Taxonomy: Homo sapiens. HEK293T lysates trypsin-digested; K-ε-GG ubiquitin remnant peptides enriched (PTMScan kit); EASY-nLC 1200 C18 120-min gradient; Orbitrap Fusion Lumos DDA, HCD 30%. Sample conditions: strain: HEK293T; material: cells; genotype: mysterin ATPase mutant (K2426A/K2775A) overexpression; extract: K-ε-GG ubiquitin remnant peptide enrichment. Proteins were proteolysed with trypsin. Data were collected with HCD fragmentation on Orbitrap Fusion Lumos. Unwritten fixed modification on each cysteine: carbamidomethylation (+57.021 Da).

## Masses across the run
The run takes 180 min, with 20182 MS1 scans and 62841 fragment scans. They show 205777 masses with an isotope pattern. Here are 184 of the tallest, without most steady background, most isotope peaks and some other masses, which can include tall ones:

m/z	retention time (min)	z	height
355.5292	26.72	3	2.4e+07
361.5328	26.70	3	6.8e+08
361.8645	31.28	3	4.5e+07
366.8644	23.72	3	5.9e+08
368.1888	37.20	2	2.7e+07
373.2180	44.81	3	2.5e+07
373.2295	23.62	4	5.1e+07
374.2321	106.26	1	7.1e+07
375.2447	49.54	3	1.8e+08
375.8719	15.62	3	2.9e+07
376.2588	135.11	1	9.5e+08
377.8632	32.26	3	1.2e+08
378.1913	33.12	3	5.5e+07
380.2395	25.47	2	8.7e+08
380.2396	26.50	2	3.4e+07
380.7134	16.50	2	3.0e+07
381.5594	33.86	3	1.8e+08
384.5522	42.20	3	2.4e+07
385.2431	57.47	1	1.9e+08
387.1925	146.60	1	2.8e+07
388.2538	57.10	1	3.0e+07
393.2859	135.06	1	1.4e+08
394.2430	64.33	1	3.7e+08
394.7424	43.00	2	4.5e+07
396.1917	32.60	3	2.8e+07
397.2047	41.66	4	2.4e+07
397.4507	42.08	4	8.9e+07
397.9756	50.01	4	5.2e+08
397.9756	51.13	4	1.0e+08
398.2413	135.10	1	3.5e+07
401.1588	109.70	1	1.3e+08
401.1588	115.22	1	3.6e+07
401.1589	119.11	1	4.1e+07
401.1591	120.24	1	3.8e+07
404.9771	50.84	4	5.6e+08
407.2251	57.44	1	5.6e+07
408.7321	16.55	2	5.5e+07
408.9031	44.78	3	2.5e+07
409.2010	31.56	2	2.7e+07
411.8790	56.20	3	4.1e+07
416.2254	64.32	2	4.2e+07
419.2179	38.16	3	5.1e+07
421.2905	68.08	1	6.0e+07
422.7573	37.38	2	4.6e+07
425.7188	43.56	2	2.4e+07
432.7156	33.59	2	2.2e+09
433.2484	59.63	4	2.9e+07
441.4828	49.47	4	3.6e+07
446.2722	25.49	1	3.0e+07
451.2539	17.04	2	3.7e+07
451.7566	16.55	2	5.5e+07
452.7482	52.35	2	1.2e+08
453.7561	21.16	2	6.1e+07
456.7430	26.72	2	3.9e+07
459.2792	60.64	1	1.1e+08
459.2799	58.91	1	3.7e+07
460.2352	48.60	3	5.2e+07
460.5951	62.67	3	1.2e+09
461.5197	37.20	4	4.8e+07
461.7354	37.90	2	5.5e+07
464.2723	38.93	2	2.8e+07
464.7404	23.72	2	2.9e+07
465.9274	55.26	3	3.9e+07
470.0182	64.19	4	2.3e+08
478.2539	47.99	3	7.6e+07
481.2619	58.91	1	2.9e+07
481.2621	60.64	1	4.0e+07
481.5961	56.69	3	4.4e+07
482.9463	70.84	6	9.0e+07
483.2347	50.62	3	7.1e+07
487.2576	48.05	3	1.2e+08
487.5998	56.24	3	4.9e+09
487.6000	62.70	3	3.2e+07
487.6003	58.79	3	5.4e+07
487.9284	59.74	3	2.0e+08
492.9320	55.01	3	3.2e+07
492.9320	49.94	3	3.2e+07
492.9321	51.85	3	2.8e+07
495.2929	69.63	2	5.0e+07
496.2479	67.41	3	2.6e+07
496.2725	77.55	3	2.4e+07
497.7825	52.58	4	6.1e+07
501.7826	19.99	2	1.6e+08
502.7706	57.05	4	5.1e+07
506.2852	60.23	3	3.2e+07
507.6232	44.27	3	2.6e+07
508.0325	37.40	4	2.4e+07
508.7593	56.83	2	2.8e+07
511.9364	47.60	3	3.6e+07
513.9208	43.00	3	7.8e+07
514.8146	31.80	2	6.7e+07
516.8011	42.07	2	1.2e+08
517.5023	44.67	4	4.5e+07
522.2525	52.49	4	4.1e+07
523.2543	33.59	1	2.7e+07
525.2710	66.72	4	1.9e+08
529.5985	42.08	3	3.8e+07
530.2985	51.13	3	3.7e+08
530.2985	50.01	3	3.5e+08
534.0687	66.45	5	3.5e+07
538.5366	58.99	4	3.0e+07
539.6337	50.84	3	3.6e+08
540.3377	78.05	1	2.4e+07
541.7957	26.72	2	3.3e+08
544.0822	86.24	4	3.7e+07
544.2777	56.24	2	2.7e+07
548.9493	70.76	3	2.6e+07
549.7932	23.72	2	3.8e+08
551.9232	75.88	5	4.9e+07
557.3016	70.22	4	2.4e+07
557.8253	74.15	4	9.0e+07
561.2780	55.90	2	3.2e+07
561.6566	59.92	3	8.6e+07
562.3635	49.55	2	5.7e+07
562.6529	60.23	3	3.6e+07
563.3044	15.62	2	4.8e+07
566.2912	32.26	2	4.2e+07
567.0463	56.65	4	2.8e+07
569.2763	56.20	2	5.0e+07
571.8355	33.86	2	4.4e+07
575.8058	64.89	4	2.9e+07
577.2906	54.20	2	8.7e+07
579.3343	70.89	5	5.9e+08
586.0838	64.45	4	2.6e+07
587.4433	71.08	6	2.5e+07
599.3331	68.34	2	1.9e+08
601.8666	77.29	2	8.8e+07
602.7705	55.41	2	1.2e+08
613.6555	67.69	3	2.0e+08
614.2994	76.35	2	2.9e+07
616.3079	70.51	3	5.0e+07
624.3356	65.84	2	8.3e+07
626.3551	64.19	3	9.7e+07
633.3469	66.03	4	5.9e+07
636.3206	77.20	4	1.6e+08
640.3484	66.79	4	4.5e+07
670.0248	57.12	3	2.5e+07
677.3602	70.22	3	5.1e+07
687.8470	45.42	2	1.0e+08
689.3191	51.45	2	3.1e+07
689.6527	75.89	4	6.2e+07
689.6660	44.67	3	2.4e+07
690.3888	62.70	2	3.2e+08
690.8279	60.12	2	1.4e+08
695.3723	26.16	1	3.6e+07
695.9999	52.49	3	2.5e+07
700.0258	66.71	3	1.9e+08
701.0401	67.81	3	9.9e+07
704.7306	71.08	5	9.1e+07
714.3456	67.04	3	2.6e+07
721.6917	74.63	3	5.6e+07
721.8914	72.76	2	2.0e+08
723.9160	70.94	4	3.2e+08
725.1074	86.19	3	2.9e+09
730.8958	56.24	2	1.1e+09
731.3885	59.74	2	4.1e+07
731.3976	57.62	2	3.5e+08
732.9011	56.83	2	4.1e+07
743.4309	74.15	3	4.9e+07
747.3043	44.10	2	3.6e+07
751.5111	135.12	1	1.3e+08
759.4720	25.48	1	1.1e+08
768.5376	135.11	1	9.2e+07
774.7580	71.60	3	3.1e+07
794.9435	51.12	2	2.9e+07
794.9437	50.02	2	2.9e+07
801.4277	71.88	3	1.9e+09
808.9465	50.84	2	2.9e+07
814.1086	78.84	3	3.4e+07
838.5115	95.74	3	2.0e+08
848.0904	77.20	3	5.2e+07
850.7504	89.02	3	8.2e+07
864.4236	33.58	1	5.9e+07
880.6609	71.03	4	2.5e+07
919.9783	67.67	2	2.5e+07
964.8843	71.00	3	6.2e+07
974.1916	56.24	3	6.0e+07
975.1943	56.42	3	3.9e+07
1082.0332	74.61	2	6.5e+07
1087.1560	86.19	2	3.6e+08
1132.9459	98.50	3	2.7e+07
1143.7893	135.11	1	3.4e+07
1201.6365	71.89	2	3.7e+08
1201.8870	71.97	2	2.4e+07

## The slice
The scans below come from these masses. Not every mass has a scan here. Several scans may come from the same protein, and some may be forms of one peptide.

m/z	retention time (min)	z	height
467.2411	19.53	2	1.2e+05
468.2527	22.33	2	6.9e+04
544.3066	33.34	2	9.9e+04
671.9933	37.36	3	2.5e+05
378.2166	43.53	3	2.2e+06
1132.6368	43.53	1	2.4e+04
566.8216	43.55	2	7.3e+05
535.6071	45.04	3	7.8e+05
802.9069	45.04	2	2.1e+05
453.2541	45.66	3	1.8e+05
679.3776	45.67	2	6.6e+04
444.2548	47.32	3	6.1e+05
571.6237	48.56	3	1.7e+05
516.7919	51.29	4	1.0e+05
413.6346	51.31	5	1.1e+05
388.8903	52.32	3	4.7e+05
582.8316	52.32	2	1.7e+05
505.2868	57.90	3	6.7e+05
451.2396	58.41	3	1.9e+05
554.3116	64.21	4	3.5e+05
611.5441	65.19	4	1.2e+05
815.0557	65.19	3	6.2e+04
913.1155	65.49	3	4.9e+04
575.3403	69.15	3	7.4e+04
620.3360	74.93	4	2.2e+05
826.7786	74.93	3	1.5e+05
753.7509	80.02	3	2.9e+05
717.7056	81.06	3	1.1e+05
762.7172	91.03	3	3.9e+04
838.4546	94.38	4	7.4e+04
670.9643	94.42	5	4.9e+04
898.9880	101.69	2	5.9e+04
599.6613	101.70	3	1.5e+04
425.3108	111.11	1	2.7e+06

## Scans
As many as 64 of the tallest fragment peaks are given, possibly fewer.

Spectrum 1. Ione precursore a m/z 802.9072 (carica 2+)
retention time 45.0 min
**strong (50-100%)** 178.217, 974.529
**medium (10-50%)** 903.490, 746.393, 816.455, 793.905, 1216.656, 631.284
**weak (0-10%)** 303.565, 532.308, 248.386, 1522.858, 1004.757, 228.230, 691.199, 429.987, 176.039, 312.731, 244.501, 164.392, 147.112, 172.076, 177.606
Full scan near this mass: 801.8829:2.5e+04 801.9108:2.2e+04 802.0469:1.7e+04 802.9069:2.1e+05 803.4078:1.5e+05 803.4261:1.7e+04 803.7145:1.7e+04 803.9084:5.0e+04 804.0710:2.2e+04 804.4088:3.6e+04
Peptide: MGEAK[GG]ASGNLGNTLK
Certainty: 90%
Source protein: G-protein-signaling modulator 1 (GPSM1, Q86YR5)
Ions assigned:
m/z 147.112: y1
m/z 532.308: y5
m/z 631.284: b5
m/z 793.905: precursor-H2O(2+)
m/z 816.455: y8
m/z 903.490: y9
m/z 974.529: y10
m/z 1216.656: y11

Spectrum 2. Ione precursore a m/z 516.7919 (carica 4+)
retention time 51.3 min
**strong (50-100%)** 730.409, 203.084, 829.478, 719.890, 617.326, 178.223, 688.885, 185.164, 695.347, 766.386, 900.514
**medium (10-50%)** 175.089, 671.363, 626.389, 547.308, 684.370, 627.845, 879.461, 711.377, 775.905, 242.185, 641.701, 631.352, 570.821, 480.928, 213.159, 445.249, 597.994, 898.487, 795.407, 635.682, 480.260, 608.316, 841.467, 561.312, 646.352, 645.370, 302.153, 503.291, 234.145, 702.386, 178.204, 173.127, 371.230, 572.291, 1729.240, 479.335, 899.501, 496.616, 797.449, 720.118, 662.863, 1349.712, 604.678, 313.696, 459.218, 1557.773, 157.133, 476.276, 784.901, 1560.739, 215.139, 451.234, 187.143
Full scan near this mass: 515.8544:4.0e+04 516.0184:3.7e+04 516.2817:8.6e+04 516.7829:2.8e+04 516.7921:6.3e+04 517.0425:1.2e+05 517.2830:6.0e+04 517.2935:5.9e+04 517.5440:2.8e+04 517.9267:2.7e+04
Peptide: AALKLEPSNK[GG]TIHAELSK
Certainty: 99%
Source protein: Peptidyl-prolyl cis-trans isomerase FKBP8 (FKBP8, Q14318)
Ions assigned:
m/z 234.145: y2
m/z 313.696: b6(2+)
m/z 371.230: KLE internal
m/z 476.276: y4
m/z 479.335: b5-H2O
m/z 480.260: y12(3+)
m/z 547.308: y5
m/z 570.821: y9(2+)
m/z 626.389: b6
m/z 627.845: y10(2+)
m/z 671.363: y11(2+)
m/z 684.370: y6
m/z 711.377: y12-NH3(2+)
m/z 719.890: y12(2+)
m/z 775.905: y13-NH3(2+)
m/z 797.449: y7
m/z 898.487: y8

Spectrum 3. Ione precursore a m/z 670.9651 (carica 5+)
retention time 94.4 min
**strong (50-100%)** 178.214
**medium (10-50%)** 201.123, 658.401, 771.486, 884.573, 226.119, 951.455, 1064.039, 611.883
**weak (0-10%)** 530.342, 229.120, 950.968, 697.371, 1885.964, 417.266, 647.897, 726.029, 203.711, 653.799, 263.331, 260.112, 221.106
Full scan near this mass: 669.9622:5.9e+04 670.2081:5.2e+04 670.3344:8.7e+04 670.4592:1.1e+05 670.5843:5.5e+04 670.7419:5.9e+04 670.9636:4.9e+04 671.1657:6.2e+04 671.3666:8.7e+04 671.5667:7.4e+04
Peptide: DLDELSRYPEDKITPENLPQILLQLK[GG]R
Certainty: 90%
Source protein: Matrin-3 (MATR3, P43243)
Ions assigned:
m/z 201.123: a2
m/z 229.120: b2
m/z 530.342: y3
m/z 611.883: y9(2+)
m/z 658.401: y4
m/z 771.486: y5
m/z 884.573: y6
m/z 951.455: b16(2+)

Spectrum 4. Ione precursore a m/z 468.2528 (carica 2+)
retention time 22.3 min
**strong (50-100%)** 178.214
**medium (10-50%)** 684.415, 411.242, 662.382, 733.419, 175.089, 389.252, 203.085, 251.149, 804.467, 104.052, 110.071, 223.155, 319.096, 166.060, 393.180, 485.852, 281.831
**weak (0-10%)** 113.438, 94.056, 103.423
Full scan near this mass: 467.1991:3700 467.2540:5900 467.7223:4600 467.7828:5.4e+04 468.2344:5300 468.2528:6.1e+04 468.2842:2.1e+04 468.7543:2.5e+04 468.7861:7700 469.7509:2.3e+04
Peptide: MAASSVK[GG]K
Certainty: 80%
Also possible: MAASSVKK[GG] [20%]
Source protein: Myb-binding protein 1A (MYBBP1A, Q9BQG0)
Ions assigned under the best match:
m/z 104.052: immonium M
m/z 175.089: a2
m/z 203.085: b2
m/z 389.252: y2
m/z 662.382: y5
m/z 733.419: y6
m/z 804.467: y7

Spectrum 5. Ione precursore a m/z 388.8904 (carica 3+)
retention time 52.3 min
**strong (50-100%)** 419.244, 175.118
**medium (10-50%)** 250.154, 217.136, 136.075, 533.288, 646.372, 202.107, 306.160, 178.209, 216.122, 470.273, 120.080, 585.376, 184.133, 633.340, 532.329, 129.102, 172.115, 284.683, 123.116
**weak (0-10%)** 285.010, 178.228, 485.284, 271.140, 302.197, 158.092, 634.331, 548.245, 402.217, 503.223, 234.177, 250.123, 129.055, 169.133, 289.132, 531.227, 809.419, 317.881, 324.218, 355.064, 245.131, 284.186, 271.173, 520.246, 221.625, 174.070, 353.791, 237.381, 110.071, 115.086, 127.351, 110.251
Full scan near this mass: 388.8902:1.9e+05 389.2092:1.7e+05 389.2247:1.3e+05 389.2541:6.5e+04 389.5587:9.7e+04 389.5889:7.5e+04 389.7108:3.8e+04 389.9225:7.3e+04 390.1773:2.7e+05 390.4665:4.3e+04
Peptide: IK[GG]NYILMR
Certainty: 99%
Source protein: Matrin-3 (MATR3, P43243)
Ions assigned:
m/z 136.075: immonium Y
m/z 158.092: y1-NH3
m/z 175.118: y1
m/z 289.132: y2-NH3
m/z 306.160: y2
m/z 402.217: y3-NH3
m/z 419.244: y3
m/z 470.273: b3
m/z 532.329: y4
m/z 633.340: b4

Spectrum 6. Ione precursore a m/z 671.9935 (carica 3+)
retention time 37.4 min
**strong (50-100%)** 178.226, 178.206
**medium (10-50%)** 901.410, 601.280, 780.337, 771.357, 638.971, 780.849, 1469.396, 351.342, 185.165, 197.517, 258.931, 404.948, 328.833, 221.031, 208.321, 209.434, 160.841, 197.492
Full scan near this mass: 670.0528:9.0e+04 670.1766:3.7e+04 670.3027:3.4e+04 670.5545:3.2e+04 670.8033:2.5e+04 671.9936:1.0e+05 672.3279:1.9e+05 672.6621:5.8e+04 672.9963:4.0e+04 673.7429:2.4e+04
Peptide: VLK[GG]GNTAEGCVHETQEK
Certainty: 60%
Source protein: Myb-binding protein 1A (MYBBP1A, Q9BQG0), if the peptide is right
Ions assigned:
m/z 185.165: a2
m/z 601.280: y15(3+)
m/z 638.971: y16(3+)
m/z 771.357: y6
m/z 780.337: y14(2+)
m/z 901.410: y15(2+)

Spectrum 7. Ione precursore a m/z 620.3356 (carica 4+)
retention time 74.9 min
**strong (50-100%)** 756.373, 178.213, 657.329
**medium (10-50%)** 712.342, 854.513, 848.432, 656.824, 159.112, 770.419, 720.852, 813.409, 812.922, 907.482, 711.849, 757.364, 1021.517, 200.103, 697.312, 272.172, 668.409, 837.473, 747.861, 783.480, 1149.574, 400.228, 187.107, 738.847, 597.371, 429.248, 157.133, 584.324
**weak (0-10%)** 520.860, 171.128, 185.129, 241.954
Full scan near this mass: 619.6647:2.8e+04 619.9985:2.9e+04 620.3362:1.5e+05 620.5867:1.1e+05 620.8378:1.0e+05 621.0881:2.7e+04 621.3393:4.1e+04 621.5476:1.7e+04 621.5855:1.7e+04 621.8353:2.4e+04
Peptide: SVK[GG]LLQALAQYQNHLQEQPR
Certainty: 99%
Source protein: Myb-binding protein 1A (MYBBP1A, Q9BQG0)
Ions assigned:
m/z 157.133: AL-CO internal
m/z 159.112: a2
m/z 185.129: AL internal
m/z 187.107: b2
m/z 200.103: QA internal
m/z 272.172: y2
m/z 400.228: y3
m/z 429.248: b3
m/z 597.371: K[GG]LLQ internal
m/z 656.824: y10(2+)
m/z 657.329: y5
m/z 711.849: y11-H2O(2+)
m/z 712.342: y11-NH3(2+)
m/z 720.852: y11(2+)
m/z 747.861: y12-NH3(2+)
m/z 756.373: y12(2+)
m/z 770.419: y6
m/z 783.480: b6
m/z 812.922: y13(2+)
m/z 837.473: b7-NH3
m/z 848.432: y14(2+)
m/z 854.513: b7
m/z 907.482: y7
m/z 1021.517: y8
m/z 1149.574: y9

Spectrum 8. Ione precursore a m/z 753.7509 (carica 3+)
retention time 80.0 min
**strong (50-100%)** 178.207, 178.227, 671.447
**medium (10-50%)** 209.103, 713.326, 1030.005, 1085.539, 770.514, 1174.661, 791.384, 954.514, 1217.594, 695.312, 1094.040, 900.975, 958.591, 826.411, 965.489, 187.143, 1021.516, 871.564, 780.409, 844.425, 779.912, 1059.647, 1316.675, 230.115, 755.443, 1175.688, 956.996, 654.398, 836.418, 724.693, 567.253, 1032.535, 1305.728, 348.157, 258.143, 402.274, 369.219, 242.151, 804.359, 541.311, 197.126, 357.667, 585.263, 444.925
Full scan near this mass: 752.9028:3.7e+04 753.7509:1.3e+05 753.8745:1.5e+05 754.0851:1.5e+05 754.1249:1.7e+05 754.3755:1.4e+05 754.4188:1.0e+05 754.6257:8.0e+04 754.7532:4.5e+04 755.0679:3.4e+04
Peptide: K[GG]AVQLTQAMDTSTVGVLLAAK
Certainty: 99%
Source protein: Protein transport protein Sec31A (SEC31A, O94979)
Ions assigned:
m/z 258.143: TVG internal
m/z 369.219: b6-H2O(2+)
m/z 402.274: y4
m/z 541.311: b4
m/z 654.398: b5
m/z 671.447: y7
m/z 755.443: b6
m/z 770.514: y8
m/z 871.564: y9
m/z 958.591: y10
m/z 1059.647: y11
m/z 1174.661: y12
m/z 1305.728: y13

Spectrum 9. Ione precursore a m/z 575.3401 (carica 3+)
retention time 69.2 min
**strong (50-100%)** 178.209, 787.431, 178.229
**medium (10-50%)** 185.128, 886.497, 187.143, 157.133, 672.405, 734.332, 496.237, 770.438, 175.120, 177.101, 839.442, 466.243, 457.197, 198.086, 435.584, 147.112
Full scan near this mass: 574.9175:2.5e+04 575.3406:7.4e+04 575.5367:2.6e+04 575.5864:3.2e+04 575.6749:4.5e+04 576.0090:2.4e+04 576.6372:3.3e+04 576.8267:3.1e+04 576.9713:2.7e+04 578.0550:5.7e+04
Peptide: IALALNK[GG]VDGANVALK
Certainty: 90%
Source protein: Protein transport protein Sec31A (SEC31A, O94979)
Ions assigned:
m/z 147.112: y1
m/z 157.133: a2
m/z 185.128: b2
m/z 672.405: y7
m/z 770.438: y14(2+)
m/z 787.431: y8
m/z 886.497: y9

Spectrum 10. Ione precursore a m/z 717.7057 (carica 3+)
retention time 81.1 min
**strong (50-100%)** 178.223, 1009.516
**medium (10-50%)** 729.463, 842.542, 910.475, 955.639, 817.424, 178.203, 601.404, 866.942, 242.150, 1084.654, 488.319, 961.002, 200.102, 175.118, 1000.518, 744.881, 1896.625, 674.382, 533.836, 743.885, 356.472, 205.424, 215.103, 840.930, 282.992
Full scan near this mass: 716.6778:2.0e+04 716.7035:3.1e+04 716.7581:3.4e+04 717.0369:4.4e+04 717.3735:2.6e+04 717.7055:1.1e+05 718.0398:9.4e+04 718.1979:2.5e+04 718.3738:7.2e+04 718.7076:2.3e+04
Peptide: VDM[Oxidation]TFEEEAQLLQLK[GG]VK
Certainty: 90%
Source protein: Peptidyl-prolyl cis-trans isomerase FKBP8 (FKBP8, Q14318)
Ions assigned:
m/z 215.103: b2
m/z 488.319: y3
m/z 533.836: y8-NH3(2+)
m/z 601.404: y4
m/z 729.463: y5
m/z 842.542: y6
m/z 955.639: y7

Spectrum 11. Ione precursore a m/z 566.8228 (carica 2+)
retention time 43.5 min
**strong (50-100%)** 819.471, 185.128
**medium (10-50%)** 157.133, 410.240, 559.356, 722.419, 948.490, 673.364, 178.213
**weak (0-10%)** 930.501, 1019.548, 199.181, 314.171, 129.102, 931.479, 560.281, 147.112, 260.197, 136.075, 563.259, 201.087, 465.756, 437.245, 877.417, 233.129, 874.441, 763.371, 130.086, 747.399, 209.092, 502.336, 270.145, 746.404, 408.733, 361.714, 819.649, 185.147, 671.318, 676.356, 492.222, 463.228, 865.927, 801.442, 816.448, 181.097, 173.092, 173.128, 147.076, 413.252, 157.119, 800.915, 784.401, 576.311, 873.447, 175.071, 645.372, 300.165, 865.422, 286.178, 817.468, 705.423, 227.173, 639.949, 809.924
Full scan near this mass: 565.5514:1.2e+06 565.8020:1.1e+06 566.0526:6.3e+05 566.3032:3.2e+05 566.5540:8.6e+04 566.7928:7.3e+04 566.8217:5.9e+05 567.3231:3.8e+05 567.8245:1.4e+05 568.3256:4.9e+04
Peptide: LAEPYGK[GG]IK
Certainty: 99%
Source protein: Matrin-3 (MATR3, P43243)
Ions assigned:
m/z 129.102: y1-H2O
m/z 130.086: y1-NH3
m/z 136.075: immonium Y
m/z 147.112: y1
m/z 157.133: a2
m/z 173.092: AE-CO internal
m/z 185.128: b2
m/z 201.087: AE internal
m/z 260.197: y2
m/z 286.178: a3
m/z 300.165: GK[GG] internal
m/z 314.171: b3
m/z 361.714: y5(2+)
m/z 410.240: y6(2+)
m/z 413.252: GK[GG]I internal
m/z 463.228: YGK[GG] internal
m/z 465.756: y7-H2O(2+)
m/z 502.336: y3
m/z 559.356: y4
m/z 560.281: PYGK[GG] internal
m/z 576.311: YGK[GG]I internal
m/z 673.364: PYGK[GG]I internal
m/z 722.419: y5
m/z 819.471: y6
m/z 873.447: b7
m/z 930.501: y7-H2O
m/z 931.479: y7-NH3
m/z 1019.548: y8

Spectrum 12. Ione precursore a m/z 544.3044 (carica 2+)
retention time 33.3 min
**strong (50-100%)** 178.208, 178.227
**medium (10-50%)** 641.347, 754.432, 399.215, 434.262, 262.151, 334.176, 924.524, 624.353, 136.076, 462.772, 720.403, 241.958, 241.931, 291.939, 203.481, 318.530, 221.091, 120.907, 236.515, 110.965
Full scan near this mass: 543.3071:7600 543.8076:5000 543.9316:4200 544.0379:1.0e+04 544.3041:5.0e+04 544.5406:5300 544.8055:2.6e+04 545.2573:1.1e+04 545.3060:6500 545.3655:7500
Peptide: YGLLK[GG]HSR
Certainty: 99%
Source protein: Myb-binding protein 1A (MYBBP1A, Q9BQG0)
Ions assigned:
m/z 136.076: immonium Y
m/z 221.091: b2
m/z 262.151: y2
m/z 334.176: b3
m/z 434.262: y6(2+)
m/z 462.772: y7(2+)
m/z 641.347: y4
m/z 754.432: y5

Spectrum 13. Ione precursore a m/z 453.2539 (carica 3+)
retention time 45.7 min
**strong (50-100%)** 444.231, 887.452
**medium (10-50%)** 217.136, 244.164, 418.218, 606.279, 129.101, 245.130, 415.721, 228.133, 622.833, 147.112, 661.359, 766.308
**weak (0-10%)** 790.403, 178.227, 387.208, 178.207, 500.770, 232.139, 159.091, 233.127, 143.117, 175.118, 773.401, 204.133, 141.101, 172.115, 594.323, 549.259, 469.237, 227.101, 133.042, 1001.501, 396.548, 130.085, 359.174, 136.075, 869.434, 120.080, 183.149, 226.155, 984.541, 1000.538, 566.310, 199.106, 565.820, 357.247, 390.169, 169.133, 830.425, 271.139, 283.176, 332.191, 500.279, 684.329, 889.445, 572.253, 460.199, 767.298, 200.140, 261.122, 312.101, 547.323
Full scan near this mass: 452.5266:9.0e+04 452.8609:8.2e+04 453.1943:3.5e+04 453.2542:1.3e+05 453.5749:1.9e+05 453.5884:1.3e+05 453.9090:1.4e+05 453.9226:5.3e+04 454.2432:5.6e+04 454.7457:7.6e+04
Peptide: IPYEK[GG]QQLPK
Certainty: 90%
Source protein: Protein transport protein Sec31A (SEC31A, O94979)
Ions assigned:
m/z 129.101: y1-H2O
m/z 130.085: y1-NH3
m/z 136.075: immonium Y
m/z 147.112: y1
m/z 183.149: a2
m/z 226.155: y2-H2O
m/z 244.164: y2
m/z 357.247: y3
m/z 622.833: y9(2+)
m/z 984.541: y7
m/z 1001.501: b7

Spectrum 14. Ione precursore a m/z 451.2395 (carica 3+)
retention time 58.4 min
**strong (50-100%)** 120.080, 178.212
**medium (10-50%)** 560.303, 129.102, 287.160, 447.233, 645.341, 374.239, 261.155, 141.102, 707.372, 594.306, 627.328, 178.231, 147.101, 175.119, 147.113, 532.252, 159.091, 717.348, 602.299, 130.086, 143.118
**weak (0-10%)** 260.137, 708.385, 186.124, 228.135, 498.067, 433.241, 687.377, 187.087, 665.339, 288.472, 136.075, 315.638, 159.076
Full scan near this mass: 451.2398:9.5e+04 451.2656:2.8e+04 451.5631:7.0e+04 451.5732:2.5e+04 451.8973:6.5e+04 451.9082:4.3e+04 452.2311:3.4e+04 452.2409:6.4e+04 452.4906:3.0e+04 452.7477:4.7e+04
Peptide: K[GG]MGTLFGELNK
Certainty: 99%
Source protein: Uncharacterized protein FAM241A (FAM241A, Q8N8J7)
Ions assigned:
m/z 120.080: immonium F
m/z 129.102: y1-H2O
m/z 130.086: y1-NH3
m/z 147.113: y1
m/z 159.076: GT internal
m/z 228.135: LN internal
m/z 261.155: y2
m/z 374.239: y3
m/z 532.252: b4
m/z 560.303: y5
m/z 627.328: b5-H2O
m/z 645.341: b5
m/z 707.372: y6

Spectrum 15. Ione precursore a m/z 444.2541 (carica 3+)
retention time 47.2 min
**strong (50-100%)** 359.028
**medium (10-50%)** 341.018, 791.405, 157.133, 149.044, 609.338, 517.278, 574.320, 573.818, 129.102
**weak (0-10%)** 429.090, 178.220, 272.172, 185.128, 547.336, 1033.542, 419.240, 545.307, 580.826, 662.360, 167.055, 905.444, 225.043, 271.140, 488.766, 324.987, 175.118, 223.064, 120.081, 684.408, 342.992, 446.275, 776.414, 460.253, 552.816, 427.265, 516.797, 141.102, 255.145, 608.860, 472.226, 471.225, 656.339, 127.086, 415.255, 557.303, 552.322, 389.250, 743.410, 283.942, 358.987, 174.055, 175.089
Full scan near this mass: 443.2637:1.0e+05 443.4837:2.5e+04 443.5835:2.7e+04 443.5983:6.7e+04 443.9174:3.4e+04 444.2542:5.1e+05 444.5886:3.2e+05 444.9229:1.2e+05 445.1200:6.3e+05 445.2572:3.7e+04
Peptide: LALK[GG]EDKFPR
Certainty: 99%
Source protein: Myb-binding protein 1A (MYBBP1A, Q9BQG0)
Ions assigned:
m/z 120.081: immonium F
m/z 157.133: a2
m/z 175.118: y1
m/z 185.128: b2
m/z 255.145: y2-NH3
m/z 272.172: y2
m/z 419.240: y3
m/z 427.265: ALK[GG] internal
m/z 517.278: y7(2+)
m/z 547.336: y4
m/z 573.818: y8(2+)
m/z 574.320: y8(2+)+i
m/z 609.338: y9(2+)
m/z 662.360: y5
m/z 791.405: y6
m/z 1033.542: y7

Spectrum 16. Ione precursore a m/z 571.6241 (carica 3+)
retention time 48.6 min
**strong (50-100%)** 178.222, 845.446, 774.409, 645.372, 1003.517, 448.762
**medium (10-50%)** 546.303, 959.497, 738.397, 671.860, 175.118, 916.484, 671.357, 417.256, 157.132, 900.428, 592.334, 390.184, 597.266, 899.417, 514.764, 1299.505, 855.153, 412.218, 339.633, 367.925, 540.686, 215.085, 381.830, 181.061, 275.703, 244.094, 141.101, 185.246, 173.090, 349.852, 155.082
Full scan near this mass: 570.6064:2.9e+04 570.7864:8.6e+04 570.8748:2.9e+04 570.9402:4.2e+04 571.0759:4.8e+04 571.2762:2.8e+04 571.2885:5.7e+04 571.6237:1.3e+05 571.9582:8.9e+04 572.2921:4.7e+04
Peptide: QDQPGALSAAEVEK[GG]R
Certainty: 99%
Source protein: ADP-ribosylation factor-like protein 4D (ARL4D, P49703)
Ions assigned:
m/z 155.082: PG internal
m/z 175.118: y1
m/z 244.094: b2
m/z 417.256: y2
m/z 546.303: y3
m/z 597.266: b6
m/z 645.372: y4
m/z 671.357: y12(2+)
m/z 671.860: y12(2+)+i
m/z 774.409: y5
m/z 845.446: y6
m/z 916.484: y7
m/z 1003.517: y8

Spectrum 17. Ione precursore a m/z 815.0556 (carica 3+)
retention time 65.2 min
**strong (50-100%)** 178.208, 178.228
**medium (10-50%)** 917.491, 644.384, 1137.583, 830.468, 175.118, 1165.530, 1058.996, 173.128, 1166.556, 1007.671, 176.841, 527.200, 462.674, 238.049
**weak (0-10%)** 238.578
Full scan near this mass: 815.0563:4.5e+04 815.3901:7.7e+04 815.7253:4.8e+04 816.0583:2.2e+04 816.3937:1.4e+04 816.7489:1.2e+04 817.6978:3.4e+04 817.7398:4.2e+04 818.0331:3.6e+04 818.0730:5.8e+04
Peptide: ISQDVDKEDEFGYSWK[GG]NIR
Certainty: 90%
Source protein: Multiple PDZ domain protein (MPDZ, O75970)
Ions assigned:
m/z 173.128: a2
m/z 175.118: y1
m/z 644.384: y4
m/z 830.468: y5
m/z 917.491: y6
m/z 1137.583: y8
m/z 1165.530: y18(2+)

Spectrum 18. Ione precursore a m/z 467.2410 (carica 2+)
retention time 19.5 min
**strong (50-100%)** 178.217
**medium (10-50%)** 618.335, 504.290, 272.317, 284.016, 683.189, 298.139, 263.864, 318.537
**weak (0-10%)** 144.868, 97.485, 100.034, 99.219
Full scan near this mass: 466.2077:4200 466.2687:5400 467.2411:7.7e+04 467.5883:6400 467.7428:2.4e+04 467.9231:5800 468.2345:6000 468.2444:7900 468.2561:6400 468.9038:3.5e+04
Peptide: DSLNSK[GG]R
Certainty: 90%
Source protein: Gap junction gamma-1 protein (GJC1, P36383)
Ions assigned:
m/z 298.139: b3-H2O
m/z 504.290: y3
m/z 618.335: y4

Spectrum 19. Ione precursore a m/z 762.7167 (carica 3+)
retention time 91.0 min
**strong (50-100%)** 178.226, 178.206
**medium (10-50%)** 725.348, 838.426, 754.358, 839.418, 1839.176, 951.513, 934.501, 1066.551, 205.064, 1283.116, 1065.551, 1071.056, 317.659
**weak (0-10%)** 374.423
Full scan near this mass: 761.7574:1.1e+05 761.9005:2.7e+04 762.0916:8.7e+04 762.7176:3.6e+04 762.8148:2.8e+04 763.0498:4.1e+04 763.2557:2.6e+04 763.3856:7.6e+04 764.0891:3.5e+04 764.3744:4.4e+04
Peptide: M[Oxidation]GTLFGELNK[GG]NLINMGFTR
Certainty: 90%
Source protein: Uncharacterized protein FAM241A (FAM241A, Q8N8J7)
Ions assigned:
m/z 205.064: b2
m/z 725.348: y6
m/z 838.426: y7
m/z 951.513: y8
m/z 1065.551: y9
m/z 1066.551: y9+i

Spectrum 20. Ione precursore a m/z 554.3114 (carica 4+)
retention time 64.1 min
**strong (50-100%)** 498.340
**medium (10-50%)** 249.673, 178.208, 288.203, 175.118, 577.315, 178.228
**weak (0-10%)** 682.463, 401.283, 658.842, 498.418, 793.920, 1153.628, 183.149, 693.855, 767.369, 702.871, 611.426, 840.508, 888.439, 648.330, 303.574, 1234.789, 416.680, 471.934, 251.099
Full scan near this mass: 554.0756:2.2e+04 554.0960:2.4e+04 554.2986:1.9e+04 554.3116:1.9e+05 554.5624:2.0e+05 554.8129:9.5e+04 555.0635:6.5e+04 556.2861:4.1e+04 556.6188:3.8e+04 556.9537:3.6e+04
Peptide: KGK[GG]VLAQQGEYSEAIPILR
Certainty: 45%
Also possible: K[GG]GKVLAQQGEYSEAIPILR [45%]
Source protein: Peptidyl-prolyl cis-trans isomerase FKBP8 (FKBP8, Q14318)
Ions assigned under the best match:
m/z 175.118: y1
m/z 249.673: y4(2+)
m/z 288.203: y2
m/z 401.283: y3
m/z 498.340: y4
m/z 577.315: b10(2+)
m/z 611.426: y5
m/z 658.842: b11(2+)
m/z 682.463: y6
m/z 693.855: b12-NH3(2+)
m/z 1153.628: b10

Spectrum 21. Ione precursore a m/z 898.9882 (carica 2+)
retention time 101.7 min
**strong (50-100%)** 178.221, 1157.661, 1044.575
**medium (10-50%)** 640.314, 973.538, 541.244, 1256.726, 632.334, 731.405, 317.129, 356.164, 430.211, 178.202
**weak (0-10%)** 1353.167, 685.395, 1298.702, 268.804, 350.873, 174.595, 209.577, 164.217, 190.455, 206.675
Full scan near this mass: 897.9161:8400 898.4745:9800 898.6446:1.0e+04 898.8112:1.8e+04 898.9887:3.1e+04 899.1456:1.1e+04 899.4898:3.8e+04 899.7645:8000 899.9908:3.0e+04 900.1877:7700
Peptide: [Gln->pyro-Glu]-QLMGQVLAK[GG]VTENLR
Certainty: 99%
Source protein: Myb-binding protein 1A (MYBBP1A, Q9BQG0)
Ions assigned:
m/z 317.129: MGQ internal
m/z 356.164: b3
m/z 430.211: LMGQ internal
m/z 541.244: b5
m/z 632.334: y5
m/z 640.314: b6
m/z 731.405: y6
m/z 973.538: y7
m/z 1044.575: y8
m/z 1157.661: y9
m/z 1256.726: y10

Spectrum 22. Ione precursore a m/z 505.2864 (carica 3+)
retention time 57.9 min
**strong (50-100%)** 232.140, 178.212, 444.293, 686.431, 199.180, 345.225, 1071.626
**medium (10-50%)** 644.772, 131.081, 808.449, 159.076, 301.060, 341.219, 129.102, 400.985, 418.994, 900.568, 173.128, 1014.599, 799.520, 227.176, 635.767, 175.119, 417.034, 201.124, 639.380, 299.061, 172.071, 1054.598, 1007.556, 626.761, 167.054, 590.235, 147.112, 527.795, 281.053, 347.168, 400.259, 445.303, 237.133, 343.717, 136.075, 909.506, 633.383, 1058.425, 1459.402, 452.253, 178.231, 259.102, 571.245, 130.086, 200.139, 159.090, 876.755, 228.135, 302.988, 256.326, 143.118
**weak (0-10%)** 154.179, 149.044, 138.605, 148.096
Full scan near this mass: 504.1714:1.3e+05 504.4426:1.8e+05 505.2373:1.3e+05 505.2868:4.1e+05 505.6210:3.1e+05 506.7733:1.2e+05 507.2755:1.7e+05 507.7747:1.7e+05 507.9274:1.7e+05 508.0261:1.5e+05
Peptide: ASGNLGNTLK[GG]VLGR
Certainty: 99%
Source protein: G-protein-signaling modulator 1 (GPSM1, Q86YR5)
Ions assigned:
m/z 131.081: a2
m/z 159.076: b2
m/z 175.119: y1
m/z 232.140: y2
m/z 259.102: SGN internal
m/z 343.717: y5(2+)
m/z 345.225: y3
m/z 400.259: y6(2+)
m/z 444.293: y4
m/z 527.795: y9-NH3(2+)
m/z 686.431: y5
m/z 799.520: y6
m/z 900.568: y7
m/z 1014.599: y8
m/z 1054.598: y9-NH3
m/z 1071.626: y9

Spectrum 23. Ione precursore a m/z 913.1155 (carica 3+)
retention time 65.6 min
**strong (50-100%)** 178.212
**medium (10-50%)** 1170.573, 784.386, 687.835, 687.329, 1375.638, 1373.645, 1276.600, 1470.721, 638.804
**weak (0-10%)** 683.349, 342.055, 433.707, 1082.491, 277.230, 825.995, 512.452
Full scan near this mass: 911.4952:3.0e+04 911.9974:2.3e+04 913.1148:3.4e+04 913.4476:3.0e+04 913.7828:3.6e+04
Peptide: K[GG]QENKDEALPPPPPPEFCPAFSK
Certainty: 45%
Also possible: KQENK[GG]DEALPPPPPPEFCPAFSK [15%]
Source protein: E3 ubiquitin-protein ligase UBR1 (UBR1, Q8IWV7), if the peptide is right
Ions assigned under the best match:
m/z 638.804: y11(2+)
m/z 687.329: y12(2+)
m/z 687.835: y12(2+)+i
m/z 784.386: y14(2+)
m/z 1082.491: y9
m/z 1170.573: b9
m/z 1276.600: y11
m/z 1373.645: y12
m/z 1470.721: y13

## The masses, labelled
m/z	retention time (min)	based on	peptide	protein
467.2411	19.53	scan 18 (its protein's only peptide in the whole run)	DSLNSK[GG]R	GJC1 (rests on one peptide)
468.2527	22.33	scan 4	MAASSVK[GG]K (site uncertain)	MYBBP1A
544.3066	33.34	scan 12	YGLLK[GG]HSR	MYBBP1A
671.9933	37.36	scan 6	VLK[GG]GNTAEGCVHETQEK (uncertain)	MYBBP1A, if the peptide is right
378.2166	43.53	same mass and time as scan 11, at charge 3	LAEPYGK[GG]IK	MATR3
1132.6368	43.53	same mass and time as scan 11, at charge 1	LAEPYGK[GG]IK	MATR3
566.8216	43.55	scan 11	LAEPYGK[GG]IK	MATR3
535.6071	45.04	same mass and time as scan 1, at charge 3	MGEAK[GG]ASGNLGNTLK	GPSM1
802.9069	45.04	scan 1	MGEAK[GG]ASGNLGNTLK	GPSM1
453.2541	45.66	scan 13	IPYEK[GG]QQLPK	SEC31A
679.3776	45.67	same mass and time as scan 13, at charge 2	IPYEK[GG]QQLPK	SEC31A
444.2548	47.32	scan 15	LALK[GG]EDKFPR	MYBBP1A
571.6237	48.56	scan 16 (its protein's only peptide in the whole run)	QDQPGALSAAEVEK[GG]R	ARL4D (rests on one peptide)
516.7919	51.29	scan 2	AALKLEPSNK[GG]TIHAELSK	FKBP8
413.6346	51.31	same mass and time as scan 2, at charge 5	AALKLEPSNK[GG]TIHAELSK	FKBP8
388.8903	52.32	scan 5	IK[GG]NYILMR	MATR3
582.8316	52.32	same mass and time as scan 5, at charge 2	IK[GG]NYILMR	MATR3
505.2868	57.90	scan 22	ASGNLGNTLK[GG]VLGR	GPSM1
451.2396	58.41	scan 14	K[GG]MGTLFGELNK	FAM241A
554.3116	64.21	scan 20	KGK[GG]VLAQQGEYSEAIPILR (site uncertain)	FKBP8
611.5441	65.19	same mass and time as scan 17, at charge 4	ISQDVDKEDEFGYSWK[GG]NIR	MPDZ
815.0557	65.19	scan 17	ISQDVDKEDEFGYSWK[GG]NIR	MPDZ
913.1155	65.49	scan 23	K[GG]QENKDEALPPPPPPEFCPAFSK (only a guess)	UBR1, if the peptide is right
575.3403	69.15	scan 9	IALALNK[GG]VDGANVALK	SEC31A
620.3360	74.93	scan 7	SVK[GG]LLQALAQYQNHLQEQPR	MYBBP1A
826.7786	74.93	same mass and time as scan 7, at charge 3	SVK[GG]LLQALAQYQNHLQEQPR	MYBBP1A
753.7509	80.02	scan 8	K[GG]AVQLTQAMDTSTVGVLLAAK	SEC31A
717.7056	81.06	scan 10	VDM[Oxidation]TFEEEAQLLQLK[GG]VK	FKBP8
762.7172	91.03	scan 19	M[Oxidation]GTLFGELNK[GG]NLINMGFTR	FAM241A
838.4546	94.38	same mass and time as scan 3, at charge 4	DLDELSRYPEDKITPENLPQILLQLK[GG]R	MATR3
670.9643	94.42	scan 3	DLDELSRYPEDKITPENLPQILLQLK[GG]R	MATR3
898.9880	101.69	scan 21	[Gln->pyro-Glu]-QLMGQVLAK[GG]VTENLR	MYBBP1A
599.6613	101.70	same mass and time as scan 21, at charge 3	[Gln->pyro-Glu]-QLMGQVLAK[GG]VTENLR	MYBBP1A
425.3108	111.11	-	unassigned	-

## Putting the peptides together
- Scans 1 and 22: 2 peptides of G-protein-signaling modulator 1 (GPSM1, Q86YR5). These scans cover residues 103-121 of its 675 residues.
- Scans 2, 10 and 20: 3 peptides of Peptidyl-prolyl cis-trans isomerase FKBP8 (FKBP8, Q14318). These scans cover residues 257-273 and 312-348 of its 412 residues.
- Scans 3, 5 and 11: 3 peptides of Matrin-3 (MATR3, P43243). These scans cover residues 121-147 and 516-530 of its 847 residues.
- Scans 4, 7, 12, 15 and 21: 5 peptides of Myb-binding protein 1A (MYBBP1A, Q9BQG0). These scans cover residues 26-33, 159-178, 253-260, 274-283 and 1054-1068 of its 1328 residues. Scan 6 may belong here too.
- Scans 8, 9 and 13: 3 peptides of Protein transport protein Sec31A (SEC31A, O94979). These scans cover residues 504-519, 729-749 and 802-811 of its 1220 residues.
- Scans 14 and 19: 2 peptides of Uncharacterized protein FAM241A (FAM241A, Q8N8J7). These scans cover residues 70-89 of its 132 residues.